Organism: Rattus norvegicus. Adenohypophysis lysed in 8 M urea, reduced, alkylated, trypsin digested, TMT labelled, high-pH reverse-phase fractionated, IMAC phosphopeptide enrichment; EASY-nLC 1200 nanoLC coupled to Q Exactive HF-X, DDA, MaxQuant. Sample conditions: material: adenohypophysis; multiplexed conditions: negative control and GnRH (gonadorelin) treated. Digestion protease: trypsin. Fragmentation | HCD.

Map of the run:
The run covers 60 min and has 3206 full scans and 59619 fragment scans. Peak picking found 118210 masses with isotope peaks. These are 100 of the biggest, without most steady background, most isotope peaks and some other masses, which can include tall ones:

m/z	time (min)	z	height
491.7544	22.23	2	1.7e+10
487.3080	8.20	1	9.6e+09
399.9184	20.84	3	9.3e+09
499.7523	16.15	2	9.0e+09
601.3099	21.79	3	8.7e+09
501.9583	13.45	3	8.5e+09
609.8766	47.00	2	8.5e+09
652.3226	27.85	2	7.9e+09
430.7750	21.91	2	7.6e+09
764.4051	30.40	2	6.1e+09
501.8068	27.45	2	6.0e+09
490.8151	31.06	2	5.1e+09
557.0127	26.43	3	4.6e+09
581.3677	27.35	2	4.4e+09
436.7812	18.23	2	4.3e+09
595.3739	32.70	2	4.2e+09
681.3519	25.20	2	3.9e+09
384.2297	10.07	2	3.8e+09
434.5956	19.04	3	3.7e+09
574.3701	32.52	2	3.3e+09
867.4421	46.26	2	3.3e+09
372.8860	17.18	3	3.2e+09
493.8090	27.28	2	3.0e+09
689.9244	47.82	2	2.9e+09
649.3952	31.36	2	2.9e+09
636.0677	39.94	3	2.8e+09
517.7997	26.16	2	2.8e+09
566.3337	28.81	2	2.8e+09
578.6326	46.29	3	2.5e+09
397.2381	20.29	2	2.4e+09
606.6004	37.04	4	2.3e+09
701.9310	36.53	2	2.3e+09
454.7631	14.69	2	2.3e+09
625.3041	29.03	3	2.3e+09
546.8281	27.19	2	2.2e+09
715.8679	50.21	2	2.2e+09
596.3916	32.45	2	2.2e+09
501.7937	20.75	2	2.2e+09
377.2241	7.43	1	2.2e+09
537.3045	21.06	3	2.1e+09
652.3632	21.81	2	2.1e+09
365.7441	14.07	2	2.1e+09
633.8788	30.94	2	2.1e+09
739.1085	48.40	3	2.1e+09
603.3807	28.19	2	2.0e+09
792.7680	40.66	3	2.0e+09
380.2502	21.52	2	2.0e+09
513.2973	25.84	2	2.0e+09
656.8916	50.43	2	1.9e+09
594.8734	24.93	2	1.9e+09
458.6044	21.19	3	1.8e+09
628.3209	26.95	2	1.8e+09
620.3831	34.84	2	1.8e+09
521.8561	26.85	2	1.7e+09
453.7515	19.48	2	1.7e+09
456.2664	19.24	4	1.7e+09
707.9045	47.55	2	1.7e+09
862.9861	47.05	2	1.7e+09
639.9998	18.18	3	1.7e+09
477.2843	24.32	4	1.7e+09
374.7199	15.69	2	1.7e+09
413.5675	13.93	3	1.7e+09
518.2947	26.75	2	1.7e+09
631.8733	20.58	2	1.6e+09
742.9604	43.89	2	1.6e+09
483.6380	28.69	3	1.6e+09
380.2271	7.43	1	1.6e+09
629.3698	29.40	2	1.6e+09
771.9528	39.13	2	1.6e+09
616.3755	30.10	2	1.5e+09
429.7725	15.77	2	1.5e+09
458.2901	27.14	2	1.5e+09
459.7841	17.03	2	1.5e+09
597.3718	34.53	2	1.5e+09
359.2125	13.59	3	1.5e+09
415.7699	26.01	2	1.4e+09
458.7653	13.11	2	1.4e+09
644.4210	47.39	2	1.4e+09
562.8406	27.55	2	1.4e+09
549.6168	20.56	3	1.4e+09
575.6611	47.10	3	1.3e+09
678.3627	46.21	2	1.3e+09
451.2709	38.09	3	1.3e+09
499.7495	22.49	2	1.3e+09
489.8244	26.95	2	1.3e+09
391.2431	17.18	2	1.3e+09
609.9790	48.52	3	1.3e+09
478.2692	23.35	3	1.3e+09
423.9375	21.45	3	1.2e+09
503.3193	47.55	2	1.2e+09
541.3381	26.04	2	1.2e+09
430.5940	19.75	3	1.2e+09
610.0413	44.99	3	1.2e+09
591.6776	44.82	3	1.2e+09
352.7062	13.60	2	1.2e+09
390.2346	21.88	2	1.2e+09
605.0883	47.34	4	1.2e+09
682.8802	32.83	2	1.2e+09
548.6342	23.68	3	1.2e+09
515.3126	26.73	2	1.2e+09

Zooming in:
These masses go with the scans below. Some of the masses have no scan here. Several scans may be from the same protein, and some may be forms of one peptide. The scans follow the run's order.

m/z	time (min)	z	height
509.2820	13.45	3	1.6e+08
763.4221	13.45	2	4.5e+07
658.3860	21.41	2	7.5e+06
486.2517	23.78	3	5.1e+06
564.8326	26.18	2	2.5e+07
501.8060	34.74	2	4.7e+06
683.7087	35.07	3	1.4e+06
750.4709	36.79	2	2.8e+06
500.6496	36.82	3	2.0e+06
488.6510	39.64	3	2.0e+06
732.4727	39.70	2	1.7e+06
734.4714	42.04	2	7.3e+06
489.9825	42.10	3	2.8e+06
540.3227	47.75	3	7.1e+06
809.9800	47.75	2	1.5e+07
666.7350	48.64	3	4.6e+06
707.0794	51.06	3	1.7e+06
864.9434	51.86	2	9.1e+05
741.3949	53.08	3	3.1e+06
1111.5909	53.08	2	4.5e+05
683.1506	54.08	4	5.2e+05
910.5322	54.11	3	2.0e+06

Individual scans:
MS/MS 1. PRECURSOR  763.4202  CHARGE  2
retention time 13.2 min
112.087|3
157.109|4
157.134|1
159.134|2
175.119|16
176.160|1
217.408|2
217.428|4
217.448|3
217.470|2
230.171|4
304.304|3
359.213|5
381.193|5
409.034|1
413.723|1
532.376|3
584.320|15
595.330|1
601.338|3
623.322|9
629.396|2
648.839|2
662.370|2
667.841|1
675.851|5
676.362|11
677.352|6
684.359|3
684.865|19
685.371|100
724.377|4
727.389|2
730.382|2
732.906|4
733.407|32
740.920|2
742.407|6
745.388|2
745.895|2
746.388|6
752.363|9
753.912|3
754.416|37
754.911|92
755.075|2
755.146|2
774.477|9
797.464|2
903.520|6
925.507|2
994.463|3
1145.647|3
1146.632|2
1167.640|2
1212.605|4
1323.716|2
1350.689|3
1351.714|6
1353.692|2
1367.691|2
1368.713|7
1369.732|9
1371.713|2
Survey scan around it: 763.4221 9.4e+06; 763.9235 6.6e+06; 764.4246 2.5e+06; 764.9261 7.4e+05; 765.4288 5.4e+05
Peak identities:
ion	m/z
y1	175.119
y2	532.376
y5	925.507
y7	1167.640
y7++	584.320
b1	359.213
b3	601.338
b4	730.382
b6	994.463
b7	1351.714
b7++	676.362
y1-H2O	157.109
b7-NH3++	667.841
a7	1323.716
precursor-H2O++	754.416
precursor-NH3++	754.911
imm R-NH3	112.087
cleaved tag	230.171
First choice: [TMT6plex]-ELEETM[Dioxidation]K[TMT6plex]R [fairly confident]

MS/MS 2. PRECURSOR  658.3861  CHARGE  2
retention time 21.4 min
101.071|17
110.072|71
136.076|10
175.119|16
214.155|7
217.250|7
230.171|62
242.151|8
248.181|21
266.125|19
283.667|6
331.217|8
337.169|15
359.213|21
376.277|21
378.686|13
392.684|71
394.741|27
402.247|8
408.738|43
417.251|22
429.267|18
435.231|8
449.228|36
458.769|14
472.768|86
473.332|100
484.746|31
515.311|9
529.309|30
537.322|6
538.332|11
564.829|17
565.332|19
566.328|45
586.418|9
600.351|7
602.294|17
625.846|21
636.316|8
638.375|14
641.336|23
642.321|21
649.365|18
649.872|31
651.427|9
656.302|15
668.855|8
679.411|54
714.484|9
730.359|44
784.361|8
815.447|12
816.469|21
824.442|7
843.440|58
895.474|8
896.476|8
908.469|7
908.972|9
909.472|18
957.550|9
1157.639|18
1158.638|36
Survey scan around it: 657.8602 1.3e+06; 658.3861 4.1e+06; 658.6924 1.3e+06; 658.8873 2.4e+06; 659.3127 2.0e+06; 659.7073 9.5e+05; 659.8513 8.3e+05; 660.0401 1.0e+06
Peak identities:
ion	m/z
y1	376.277
y2	473.332
y3	586.418
y4	714.484
y6	957.550
b1	359.213
b3	602.294
b4	730.359
b5	843.440
a1	331.217
a5	815.447
precursor-NH3++	649.872
imm Q	101.071
cleaved tag	230.171
First choice: [TMT6plex]-ENEQIPK[TMT6plex] [fairly confident]

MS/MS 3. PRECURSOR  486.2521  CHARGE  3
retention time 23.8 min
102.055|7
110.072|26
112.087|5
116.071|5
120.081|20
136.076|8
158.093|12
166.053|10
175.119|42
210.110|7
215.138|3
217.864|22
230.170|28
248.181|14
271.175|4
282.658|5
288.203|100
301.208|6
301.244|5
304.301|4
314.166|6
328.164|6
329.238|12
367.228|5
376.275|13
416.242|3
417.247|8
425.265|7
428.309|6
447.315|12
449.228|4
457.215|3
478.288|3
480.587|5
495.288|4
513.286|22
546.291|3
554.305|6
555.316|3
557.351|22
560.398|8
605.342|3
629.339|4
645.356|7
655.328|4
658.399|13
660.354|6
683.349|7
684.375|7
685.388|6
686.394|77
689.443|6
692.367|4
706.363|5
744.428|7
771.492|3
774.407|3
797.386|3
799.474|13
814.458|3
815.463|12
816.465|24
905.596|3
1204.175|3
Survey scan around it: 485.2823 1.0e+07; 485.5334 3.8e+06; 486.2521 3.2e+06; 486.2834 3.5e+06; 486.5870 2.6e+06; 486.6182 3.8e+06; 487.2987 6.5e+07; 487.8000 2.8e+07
Peak identities:
ion	m/z
y1	175.119
y2	288.203
y3	425.265
y4	554.305
y5	683.349
y6	797.386
b1	301.208
b3	513.286
b4	660.354
b5	774.407
y1-NH3	158.093
y2-NH3	271.175
imm E	102.055
imm H	110.072
imm R-NH3	112.087
imm F	120.081
cleaved tag	230.170
First choice: [TMT6plex]-APDFNEEHLR [confident]

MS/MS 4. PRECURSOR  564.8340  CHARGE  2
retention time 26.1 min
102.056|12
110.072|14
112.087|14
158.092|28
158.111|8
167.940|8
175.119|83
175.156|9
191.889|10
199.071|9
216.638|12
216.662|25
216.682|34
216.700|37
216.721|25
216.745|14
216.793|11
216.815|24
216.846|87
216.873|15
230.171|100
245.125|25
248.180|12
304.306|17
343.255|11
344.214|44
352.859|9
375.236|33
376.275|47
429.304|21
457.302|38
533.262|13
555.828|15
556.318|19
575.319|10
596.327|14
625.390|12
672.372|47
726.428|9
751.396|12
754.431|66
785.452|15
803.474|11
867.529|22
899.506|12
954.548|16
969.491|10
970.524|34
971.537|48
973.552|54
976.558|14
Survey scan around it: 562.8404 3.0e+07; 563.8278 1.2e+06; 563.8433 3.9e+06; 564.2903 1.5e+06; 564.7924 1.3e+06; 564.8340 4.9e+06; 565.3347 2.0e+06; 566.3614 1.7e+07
Peak identities:
ion	m/z
y1	175.119
y3	375.236
y5	575.319
y6	672.372
y7	785.452
b1	344.214
b2	457.302
b4	625.390
b5	754.431
b6	867.529
b7	954.548
y1-NH3	158.092
y2-NH3	245.125
a2	429.304
precursor-H2O++	555.828
precursor-NH3++	556.318
imm E	102.056
imm R-NH3	112.087
cleaved tag	230.171
First choice: [TMT6plex]-NLPAEISR [confident]

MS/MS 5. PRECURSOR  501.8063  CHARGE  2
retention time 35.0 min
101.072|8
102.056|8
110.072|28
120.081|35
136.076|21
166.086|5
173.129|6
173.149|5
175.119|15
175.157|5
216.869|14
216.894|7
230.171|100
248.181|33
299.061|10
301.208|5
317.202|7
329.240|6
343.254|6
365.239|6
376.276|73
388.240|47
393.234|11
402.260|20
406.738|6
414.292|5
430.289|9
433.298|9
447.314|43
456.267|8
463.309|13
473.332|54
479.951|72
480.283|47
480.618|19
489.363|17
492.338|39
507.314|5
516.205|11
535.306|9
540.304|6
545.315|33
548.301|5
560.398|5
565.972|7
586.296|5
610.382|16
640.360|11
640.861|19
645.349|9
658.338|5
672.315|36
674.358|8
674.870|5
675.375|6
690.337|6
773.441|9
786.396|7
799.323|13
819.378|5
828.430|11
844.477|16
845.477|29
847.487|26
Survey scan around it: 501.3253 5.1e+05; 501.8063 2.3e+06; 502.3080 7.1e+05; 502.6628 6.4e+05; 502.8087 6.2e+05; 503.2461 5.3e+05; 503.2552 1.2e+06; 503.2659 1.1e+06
Peak identities: no assignments
First choice: no confident match

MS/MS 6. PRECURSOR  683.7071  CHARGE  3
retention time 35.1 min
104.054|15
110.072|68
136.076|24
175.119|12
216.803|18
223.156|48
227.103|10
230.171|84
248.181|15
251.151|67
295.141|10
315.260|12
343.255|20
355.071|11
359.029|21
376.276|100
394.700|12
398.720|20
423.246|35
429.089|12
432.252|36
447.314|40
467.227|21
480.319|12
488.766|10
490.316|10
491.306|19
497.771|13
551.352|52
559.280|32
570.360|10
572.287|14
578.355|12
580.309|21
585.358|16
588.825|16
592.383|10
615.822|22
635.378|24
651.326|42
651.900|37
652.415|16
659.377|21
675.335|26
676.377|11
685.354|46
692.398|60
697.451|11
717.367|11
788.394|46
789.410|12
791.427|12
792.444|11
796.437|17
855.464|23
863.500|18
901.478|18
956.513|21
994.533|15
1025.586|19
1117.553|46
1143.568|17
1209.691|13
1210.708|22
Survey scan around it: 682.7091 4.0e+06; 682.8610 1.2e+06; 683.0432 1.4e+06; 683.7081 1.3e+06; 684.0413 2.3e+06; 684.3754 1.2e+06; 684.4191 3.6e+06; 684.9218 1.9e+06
Peak identities:
ion	m/z
y1	376.276
y2	447.314
y3	578.355
y4	635.378
y5	692.398
y6	855.464
y7	956.513
b2	480.319
b3	551.352
b7	863.500
b7++	432.252
b8	994.533
b8++	497.771
b7-H2O++	423.246
b8-H2O++	488.766
b10-H2O++	588.825
imm M	104.054
imm H	110.072
imm Y	136.076
cleaved tag	230.171
First choice: [TMT6plex]-HLAPGGTMVTYGGMAK[TMT6plex] [confident]

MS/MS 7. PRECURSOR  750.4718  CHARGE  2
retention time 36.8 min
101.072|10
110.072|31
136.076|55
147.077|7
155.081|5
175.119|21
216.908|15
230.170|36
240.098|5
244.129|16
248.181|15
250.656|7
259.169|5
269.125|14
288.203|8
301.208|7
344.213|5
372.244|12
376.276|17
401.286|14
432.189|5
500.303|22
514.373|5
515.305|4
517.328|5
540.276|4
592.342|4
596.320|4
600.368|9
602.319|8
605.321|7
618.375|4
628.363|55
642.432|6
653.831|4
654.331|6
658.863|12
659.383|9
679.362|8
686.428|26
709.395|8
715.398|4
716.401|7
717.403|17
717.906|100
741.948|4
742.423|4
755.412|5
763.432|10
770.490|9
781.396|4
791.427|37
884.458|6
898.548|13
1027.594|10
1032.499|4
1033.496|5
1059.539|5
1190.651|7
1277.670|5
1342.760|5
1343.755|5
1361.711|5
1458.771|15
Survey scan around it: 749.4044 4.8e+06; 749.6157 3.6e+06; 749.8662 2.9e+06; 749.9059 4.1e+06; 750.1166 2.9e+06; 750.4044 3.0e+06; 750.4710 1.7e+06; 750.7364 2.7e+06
Peak identities:
ion	m/z
y1	175.119
y2	288.203
y3	401.286
y4	514.373
y5	642.432
imm Q	101.072
cleaved tag	230.170
First choice: [TMT6plex]-TERQIQLLIR as its M+1 isotope [leaning] or [TMT6plex]-RRFPEALLLR [doubtful]
The fragments do not clearly separate these candidates.

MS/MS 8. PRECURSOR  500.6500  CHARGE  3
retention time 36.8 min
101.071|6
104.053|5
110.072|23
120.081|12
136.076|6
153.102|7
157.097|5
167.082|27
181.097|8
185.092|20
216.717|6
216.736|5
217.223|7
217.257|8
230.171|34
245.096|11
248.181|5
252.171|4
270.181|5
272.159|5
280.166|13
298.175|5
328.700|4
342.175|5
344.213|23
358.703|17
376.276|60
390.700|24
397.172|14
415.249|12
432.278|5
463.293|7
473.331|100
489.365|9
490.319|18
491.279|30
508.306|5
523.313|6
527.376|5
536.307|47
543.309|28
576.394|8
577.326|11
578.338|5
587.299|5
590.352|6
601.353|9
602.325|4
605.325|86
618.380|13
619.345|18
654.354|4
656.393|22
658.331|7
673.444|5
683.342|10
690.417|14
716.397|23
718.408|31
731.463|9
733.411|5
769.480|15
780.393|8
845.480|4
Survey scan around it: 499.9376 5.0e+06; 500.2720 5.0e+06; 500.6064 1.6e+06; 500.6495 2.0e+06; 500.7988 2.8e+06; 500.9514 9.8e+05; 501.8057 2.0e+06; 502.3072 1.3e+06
Peak identities:
ion	m/z
y1	376.276
y2	490.319
y3	618.380
y4	731.463
b2	415.249
b3	543.309
b4	656.393
b5	769.480
y3-NH3	601.353
imm Q	101.071
cleaved tag	230.171
First choice: [TMT6plex]-ANQLLLQNK[TMT6plex] [fairly confident]

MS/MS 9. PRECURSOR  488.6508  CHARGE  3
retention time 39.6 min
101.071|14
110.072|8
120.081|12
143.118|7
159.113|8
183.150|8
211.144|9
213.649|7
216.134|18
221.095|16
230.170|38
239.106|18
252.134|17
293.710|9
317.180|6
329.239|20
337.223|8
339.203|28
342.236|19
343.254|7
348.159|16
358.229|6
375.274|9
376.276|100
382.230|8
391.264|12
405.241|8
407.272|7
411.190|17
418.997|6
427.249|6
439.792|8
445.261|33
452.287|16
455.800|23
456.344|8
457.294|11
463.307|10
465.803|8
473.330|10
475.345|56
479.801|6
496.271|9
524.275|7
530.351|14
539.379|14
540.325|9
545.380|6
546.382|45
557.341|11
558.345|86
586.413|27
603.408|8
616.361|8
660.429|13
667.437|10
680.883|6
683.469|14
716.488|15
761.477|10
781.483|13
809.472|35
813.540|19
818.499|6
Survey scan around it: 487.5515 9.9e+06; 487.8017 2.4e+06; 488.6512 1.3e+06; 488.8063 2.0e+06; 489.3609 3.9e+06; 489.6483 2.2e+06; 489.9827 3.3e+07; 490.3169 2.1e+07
Peak identities:
ion	m/z
y1	376.276
y3	586.413
y3++	293.710
y4	683.469
y4++	342.236
b1	329.239
b3	539.379
b4	667.437
b5	781.483
PLQ internal	339.203
imm Q	101.071
cleaved tag	230.170
First choice: [TMT6plex]-VPLQNPPIK[TMT6plex] [confident]

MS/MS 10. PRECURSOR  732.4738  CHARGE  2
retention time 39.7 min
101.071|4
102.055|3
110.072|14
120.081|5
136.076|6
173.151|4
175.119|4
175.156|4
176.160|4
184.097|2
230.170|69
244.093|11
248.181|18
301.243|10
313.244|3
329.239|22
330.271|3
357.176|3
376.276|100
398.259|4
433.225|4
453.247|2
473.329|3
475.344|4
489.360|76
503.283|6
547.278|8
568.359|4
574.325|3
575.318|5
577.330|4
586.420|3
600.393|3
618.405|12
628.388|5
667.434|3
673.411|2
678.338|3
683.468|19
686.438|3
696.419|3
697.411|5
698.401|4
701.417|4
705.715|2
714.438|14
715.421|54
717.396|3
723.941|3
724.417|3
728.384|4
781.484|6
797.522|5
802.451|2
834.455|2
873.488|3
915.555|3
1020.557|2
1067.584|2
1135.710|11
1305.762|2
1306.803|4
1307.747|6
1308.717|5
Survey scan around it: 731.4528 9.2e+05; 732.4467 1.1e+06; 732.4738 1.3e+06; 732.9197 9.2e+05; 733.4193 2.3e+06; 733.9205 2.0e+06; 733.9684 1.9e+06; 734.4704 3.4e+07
The same neutral mass as scan 9, in a different charge state and at about the same time. The peaks in common include scan 9's b1, b4, b5, y1, y3 and y4.
Peak identities:
ion	m/z
y1	376.276
y2	489.360
y3	586.420
y4	683.468
y5	797.522
y8	1135.710
y8++	568.359
b1	329.239
b4	667.434
b5	781.484
a1	301.243
PLQN internal	453.247
imm Q	101.071
cleaved tag	230.170
First choice: [TMT6plex]-VPLQNPPIK[TMT6plex] [confident]

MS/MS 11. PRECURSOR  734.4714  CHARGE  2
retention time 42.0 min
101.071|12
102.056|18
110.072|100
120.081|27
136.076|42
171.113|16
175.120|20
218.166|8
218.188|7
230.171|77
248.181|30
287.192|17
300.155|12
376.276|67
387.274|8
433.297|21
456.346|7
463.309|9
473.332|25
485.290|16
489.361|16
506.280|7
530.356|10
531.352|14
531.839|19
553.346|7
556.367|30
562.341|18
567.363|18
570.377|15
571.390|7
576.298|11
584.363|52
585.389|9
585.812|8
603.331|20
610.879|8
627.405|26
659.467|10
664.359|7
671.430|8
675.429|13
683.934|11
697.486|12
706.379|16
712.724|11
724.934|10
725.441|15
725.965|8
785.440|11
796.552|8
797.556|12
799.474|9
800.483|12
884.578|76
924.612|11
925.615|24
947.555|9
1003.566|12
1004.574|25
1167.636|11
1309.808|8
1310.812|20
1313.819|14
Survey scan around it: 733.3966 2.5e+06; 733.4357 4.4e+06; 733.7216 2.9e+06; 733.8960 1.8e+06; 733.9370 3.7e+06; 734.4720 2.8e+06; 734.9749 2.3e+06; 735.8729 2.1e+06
Peak identities:
ion	m/z
y1	376.276
y2	489.361
y4	659.467
y6	884.578
b1	287.192
b3	485.290
b4	584.363
a4	556.367
imm Q	101.071
cleaved tag	230.171
First choice: [TMT6plex]-GPTVPQGLLK[TMT6plex] [confident]

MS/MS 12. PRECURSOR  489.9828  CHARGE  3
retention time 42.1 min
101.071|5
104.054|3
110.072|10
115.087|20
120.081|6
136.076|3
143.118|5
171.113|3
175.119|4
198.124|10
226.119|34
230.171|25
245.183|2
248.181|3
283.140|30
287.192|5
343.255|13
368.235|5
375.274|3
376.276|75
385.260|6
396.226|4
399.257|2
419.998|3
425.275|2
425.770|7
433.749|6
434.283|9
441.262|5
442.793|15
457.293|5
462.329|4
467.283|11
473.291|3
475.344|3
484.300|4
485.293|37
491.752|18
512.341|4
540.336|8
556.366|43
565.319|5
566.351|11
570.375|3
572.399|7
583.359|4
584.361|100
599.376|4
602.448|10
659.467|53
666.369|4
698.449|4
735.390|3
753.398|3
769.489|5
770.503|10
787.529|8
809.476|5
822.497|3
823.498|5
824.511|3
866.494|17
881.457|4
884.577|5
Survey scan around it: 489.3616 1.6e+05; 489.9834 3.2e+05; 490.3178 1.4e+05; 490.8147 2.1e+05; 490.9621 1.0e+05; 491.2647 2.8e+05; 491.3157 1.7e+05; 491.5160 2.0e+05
The same neutral mass as scan 11, at another charge and at about the same time. The peaks in common include that scan's b1, b3, b4, y1, y4 and y6.
Peak identities:
ion	m/z
y1	376.276
y2++	245.183
y3	602.448
y4	659.467
y5	787.529
y6	884.577
y6++	442.793
b1	287.192
b3	485.293
b4	584.361
b6	809.476
b7	866.494
y5-NH3	770.503
y6-NH3++	434.283
b3-H2O	467.283
b4-H2O	566.351
a4	556.366
GL-CO internal	143.118
GL internal	171.113
PQ-CO internal	198.124
PQ internal	226.119
PQG internal	283.140
PQGL internal	396.226
imm Q	101.071
cleaved tag	230.171
First choice: [TMT6plex]-GPTVPQGLLK[TMT6plex] [confident]

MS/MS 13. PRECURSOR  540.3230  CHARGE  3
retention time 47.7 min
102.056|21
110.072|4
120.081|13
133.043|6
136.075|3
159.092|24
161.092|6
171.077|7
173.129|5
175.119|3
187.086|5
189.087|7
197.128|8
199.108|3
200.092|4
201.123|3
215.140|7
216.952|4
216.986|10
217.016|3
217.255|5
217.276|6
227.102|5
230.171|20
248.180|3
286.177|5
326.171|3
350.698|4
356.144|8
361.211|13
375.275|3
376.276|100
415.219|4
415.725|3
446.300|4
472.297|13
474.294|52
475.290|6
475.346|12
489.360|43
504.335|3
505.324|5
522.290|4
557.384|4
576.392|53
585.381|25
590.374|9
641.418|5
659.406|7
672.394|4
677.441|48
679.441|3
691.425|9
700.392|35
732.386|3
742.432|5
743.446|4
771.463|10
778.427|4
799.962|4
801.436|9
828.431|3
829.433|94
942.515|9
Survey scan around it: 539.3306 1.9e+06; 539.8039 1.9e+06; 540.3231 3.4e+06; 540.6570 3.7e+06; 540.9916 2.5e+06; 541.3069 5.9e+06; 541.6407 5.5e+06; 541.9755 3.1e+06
Peak identities:
ion	m/z
y1	376.276
y2	489.360
y3	576.392
y4	677.441
b1	361.211
b2	474.294
b4	700.392
b5	829.433
b6	942.515
a2	446.300
a4	672.394
a5	801.436
TS-CO internal	161.092
TS-H2O internal	171.077
SL-CO internal	173.129
TS internal	189.087
IT-H2O internal	197.128
PE-CO internal	199.108
SL internal	201.123
IT internal	215.140
PE internal	227.102
PEE internal	356.144
imm E	102.056
cleaved tag	230.171
First choice: [TMT6plex]-MLPEEITSLK[TMT6plex] [confident]

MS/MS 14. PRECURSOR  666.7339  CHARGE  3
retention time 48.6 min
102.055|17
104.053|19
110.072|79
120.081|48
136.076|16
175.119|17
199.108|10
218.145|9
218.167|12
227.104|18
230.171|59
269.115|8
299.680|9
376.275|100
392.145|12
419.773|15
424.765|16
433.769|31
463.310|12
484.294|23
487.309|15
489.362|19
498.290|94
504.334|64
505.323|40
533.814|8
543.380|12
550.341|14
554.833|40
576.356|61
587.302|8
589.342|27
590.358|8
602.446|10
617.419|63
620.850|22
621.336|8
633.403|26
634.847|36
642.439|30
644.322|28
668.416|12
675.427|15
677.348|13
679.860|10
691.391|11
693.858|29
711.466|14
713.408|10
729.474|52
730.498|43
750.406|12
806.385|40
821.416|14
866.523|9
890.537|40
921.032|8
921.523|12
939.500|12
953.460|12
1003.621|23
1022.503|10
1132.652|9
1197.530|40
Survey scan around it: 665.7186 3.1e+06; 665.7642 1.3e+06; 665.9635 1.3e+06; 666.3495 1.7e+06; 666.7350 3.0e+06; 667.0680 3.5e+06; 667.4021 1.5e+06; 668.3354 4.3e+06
Peak identities:
ion	m/z
y1	376.275
y2	504.334
y3	617.419
y4	730.498
y5	890.537
y6	1003.621
y7	1132.652
b4	642.439
b5	729.474
b6	866.523
b6++	433.769
b7++	498.290
b8++	554.833
b9++	634.847
b10++	691.391
y2-NH3	487.309
b5-H2O	711.466
b6-H2O++	424.765
imm E	102.055
imm H	110.072
cleaved tag	230.171
First choice: [TMT6plex]-LSLVSHELC[Carbamidomethyl]LLQK[TMT6plex] [confident]

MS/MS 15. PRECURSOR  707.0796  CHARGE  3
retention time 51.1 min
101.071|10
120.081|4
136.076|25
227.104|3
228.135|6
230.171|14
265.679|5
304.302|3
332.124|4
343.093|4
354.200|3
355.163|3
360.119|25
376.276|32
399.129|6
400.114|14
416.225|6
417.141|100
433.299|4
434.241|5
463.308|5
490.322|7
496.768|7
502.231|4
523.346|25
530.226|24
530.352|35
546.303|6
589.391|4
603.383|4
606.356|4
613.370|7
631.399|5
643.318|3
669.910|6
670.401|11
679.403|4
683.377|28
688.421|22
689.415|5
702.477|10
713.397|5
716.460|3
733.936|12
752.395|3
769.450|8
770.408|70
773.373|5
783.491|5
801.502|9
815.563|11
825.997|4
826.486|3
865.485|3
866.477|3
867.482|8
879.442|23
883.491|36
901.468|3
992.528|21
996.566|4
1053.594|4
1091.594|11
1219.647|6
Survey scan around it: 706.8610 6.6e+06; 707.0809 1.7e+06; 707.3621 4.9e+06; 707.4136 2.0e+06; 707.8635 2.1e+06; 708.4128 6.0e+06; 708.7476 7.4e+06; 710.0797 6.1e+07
Peak identities:
ion	m/z
y1	376.276
y2	433.299
y3	530.352
y3++	265.679
y4	631.399
y5	688.421
y6	801.502
b6	879.442
b7	992.528
b8	1091.594
b9	1219.647
y6-H2O	783.491
imm Q	101.071
imm Y	136.076
cleaved tag	230.171
First choice: [TMT6plex]-YNSLGDLVQVLGTPGK[TMT6plex] [confident]

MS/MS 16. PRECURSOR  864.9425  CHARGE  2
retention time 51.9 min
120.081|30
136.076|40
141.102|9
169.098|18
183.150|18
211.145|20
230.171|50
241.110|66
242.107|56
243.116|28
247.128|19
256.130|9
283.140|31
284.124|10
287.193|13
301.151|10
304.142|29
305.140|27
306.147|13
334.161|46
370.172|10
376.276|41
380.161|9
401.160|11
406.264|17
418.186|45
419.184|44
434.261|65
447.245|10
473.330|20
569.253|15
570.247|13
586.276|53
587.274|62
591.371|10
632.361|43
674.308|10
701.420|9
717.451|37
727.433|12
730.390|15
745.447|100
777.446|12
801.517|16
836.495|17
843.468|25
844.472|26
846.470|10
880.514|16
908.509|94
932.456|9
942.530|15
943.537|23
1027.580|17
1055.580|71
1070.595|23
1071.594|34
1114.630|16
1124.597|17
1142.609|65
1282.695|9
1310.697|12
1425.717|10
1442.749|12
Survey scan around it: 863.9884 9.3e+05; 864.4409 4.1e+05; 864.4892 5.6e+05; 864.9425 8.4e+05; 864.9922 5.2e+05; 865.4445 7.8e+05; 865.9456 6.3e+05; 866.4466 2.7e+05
Peak identities: no assignments
First choice: no reliable match

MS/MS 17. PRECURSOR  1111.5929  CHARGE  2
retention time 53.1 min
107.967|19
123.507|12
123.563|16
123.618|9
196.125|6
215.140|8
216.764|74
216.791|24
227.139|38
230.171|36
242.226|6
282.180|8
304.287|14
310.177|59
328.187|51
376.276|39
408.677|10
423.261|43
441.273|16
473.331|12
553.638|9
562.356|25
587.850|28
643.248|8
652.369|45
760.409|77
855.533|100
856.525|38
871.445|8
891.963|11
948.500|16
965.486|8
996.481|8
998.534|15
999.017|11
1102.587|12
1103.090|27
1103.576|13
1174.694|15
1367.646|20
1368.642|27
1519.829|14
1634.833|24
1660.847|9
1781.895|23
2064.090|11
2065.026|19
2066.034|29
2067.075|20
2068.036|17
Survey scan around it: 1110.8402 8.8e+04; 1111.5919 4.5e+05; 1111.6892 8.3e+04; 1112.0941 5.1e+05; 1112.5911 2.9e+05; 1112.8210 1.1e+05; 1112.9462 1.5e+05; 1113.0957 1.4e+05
Peak identities:
ion	m/z
y1	376.276
y2	562.356
y5	855.533
y7	1174.694
y8++	652.369
y10	1519.829
y10++	760.409
y11	1634.833
y12	1781.895
y14++	998.534
b2	227.139
b3	328.187
b4	441.273
b11	1367.646
b14	1660.847
b3-H2O	310.177
b4-H2O	423.261
precursor-H2O++	1102.587
precursor-NH3++	1103.090
LT internal	215.140
cleaved tag	230.171
b11 13C	1368.642
First choice: [Acetyl]-ALTLFDTDEYRPPVWK[TMT6plex] [confident]

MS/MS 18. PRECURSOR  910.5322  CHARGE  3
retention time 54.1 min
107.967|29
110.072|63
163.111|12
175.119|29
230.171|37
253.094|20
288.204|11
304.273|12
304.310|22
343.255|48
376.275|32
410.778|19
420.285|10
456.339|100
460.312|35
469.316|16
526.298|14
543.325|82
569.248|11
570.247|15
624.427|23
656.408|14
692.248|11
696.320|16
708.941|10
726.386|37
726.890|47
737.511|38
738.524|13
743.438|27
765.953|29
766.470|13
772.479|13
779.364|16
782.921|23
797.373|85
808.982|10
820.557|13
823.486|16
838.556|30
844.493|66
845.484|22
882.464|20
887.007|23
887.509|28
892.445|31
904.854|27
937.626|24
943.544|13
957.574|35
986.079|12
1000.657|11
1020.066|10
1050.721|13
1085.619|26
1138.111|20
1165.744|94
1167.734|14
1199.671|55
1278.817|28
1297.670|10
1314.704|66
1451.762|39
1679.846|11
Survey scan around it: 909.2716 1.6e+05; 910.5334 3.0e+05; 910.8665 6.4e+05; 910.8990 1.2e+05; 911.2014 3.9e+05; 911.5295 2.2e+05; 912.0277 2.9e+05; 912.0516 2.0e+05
Peak identities:
ion	m/z
y1	175.119
y2	288.204
y5	543.325
y6	656.408
y7	743.438
y8	844.493
y9	957.574
y10	1085.619
y11	1199.671
y12	1314.704
y13	1451.762
y13++	726.386
y14++	782.921
y15	1679.846
b1	343.255
b2	456.339
b4	624.427
b5	737.511
b6	838.556
b7	937.626
b8	1050.721
b9	1165.744
b10	1278.817
b12++	765.953
b14++	887.007
b15++	943.544
y5-NH3	526.298
y12-NH3	1297.670
b6-H2O	820.557
precursor-NH3+++	904.854
HD internal	253.094
imm H	110.072
cleaved tag	230.171
y13++ 13C	726.890
b14++ 13C	887.509
First choice: [TMT6plex]-LLPALTVLDIHDNQLTSLPSAIR [confident]

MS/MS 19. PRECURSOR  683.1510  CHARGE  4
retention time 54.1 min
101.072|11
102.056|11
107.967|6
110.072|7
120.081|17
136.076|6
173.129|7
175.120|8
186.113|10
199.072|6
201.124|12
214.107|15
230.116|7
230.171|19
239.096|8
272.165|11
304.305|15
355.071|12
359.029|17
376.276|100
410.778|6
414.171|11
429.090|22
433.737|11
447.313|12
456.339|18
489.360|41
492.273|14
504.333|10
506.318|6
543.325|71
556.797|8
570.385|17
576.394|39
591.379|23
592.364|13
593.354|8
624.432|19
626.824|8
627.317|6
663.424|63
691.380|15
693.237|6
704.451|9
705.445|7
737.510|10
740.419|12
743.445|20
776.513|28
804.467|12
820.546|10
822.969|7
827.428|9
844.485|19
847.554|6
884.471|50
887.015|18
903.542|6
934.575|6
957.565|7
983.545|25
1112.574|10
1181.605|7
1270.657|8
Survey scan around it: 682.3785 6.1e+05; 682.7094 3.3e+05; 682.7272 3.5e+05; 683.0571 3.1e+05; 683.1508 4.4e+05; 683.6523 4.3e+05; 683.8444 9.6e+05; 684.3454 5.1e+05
Same neutral mass as scan 18, at another charge and at about the same time. The peaks in common include that scan's b4, b5, b14++, y1, y5, y7, y8 and y9.
Peak identities:
ion	m/z
y1	175.120
y5	543.325
y5++	272.165
y7	743.445
y8	844.485
y9	957.565
b2	456.339
b4	624.432
b5	737.510
b13++	822.969
b14++	887.015
b6-H2O	820.546
imm Q	101.072
imm H	110.072
cleaved tag	230.171
First choice: [TMT6plex]-LLPALTVLDIHDNQLTSLPSAIR [fairly confident]

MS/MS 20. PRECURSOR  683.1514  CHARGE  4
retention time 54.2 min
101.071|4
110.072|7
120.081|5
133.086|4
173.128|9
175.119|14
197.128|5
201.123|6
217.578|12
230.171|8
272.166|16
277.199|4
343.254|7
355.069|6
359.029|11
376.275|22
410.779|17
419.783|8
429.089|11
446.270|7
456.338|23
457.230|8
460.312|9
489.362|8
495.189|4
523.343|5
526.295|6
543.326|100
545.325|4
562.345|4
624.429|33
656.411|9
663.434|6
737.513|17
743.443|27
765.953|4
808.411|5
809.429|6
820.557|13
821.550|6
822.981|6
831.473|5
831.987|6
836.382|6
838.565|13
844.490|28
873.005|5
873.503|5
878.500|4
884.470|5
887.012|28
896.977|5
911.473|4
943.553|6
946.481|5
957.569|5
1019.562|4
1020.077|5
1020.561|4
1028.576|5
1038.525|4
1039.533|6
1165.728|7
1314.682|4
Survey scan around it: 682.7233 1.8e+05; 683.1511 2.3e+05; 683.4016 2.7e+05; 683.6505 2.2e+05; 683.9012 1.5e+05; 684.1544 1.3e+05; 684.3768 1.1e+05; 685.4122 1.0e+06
Same precursor as scan 19 and at about the same time. Shared peaks include scan 19's b13++, b14++, y1, y5, y5++, y7, y8 and y9.
Peak identities:
ion	m/z
y1	175.119
y4	446.270
y5	543.326
y5++	272.166
y6	656.411
y7	743.443
y8	844.490
y9	957.569
y16++	896.977
b1	343.254
b2	456.338
b4	624.429
b5	737.513
b6	838.565
b9	1165.728
b12++	765.953
b13++	822.981
b14++	887.012
b15++	943.553
y5-NH3	526.295
b6-H2O	820.557
b14-NH3++	878.500
b17-H2O++	1028.576
TV-CO internal	173.128
TV internal	201.123
imm Q	101.071
imm H	110.072
cleaved tag	230.171
First choice: [TMT6plex]-LLPALTVLDIHDNQLTSLPSAIR [confident]

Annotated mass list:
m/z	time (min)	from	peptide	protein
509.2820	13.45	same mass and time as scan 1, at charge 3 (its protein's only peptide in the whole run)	[TMT6plex]-ELEETM[Dioxidation]K[TMT6plex]R	RRM domain-containing protein (A0A8I6GKP8) (rests on one peptide)
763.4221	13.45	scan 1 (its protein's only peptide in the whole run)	[TMT6plex]-ELEETM[Dioxidation]K[TMT6plex]R	RRM domain-containing protein (A0A8I6GKP8) (rests on one peptide)
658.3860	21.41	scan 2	[TMT6plex]-ENEQIPK[TMT6plex]	Chn1
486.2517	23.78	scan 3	[TMT6plex]-APDFNEEHLR	Dock8
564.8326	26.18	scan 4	[TMT6plex]-NLPAEISR	Lrrc40
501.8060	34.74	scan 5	unlabelled	-
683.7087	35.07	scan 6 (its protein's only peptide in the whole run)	[TMT6plex]-HLAPGGTMVTYGGMAK[TMT6plex]	Mecr (rests on one peptide)
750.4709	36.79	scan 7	[TMT6plex]-TERQIQLLIR as its M+1 isotope (uncertain)	-
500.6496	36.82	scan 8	[TMT6plex]-ANQLLLQNK[TMT6plex]	Brap
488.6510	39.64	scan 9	[TMT6plex]-VPLQNPPIK[TMT6plex]	Dock8
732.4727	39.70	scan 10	[TMT6plex]-VPLQNPPIK[TMT6plex]	Dock8
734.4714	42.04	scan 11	[TMT6plex]-GPTVPQGLLK[TMT6plex]	Lrrc40
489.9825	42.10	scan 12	[TMT6plex]-GPTVPQGLLK[TMT6plex]	Lrrc40
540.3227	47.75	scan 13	[TMT6plex]-MLPEEITSLK[TMT6plex]	Lrrc40
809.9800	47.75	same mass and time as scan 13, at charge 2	[TMT6plex]-MLPEEITSLK[TMT6plex]	Lrrc40
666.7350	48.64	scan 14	[TMT6plex]-LSLVSHELC[Carbamidomethyl]LLQK[TMT6plex]	Lrrc40
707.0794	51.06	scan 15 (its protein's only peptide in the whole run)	[TMT6plex]-YNSLGDLVQVLGTPGK[TMT6plex]	Nhlrc3 (rests on one peptide)
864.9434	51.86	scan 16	unlabelled	-
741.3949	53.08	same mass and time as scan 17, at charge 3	[Acetyl]-ALTLFDTDEYRPPVWK[TMT6plex]	Chn1
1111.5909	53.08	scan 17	[Acetyl]-ALTLFDTDEYRPPVWK[TMT6plex]	Chn1
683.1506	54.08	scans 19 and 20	[TMT6plex]-LLPALTVLDIHDNQLTSLPSAIR	Lrrc40
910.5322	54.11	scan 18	[TMT6plex]-LLPALTVLDIHDNQLTSLPSAIR	Lrrc40

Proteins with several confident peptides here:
- Scans 2 and 17: 2 peptides of Chimerin 1 (Chn1, A0A8I5ZUM2). These scans cover residues 123-138 and 316-322 of its 580 residues.
- Scans 3, 9 and 10: 2 peptides of Dedicator of cytokinesis 8 (Dock8, A0A8I6A829). These scans cover residues 708-716 and 1565-1574 of its 2102 residues.
- Scans 4, 11, 12, 13, 14, 18, 19 and 20: 5 peptides of Leucine rich repeat containing 40 (Lrrc40, A0A8I6GL58). These scans cover residues 24-33, 103-125, 142-151, 211-218 and 461-473 of its 602 residues.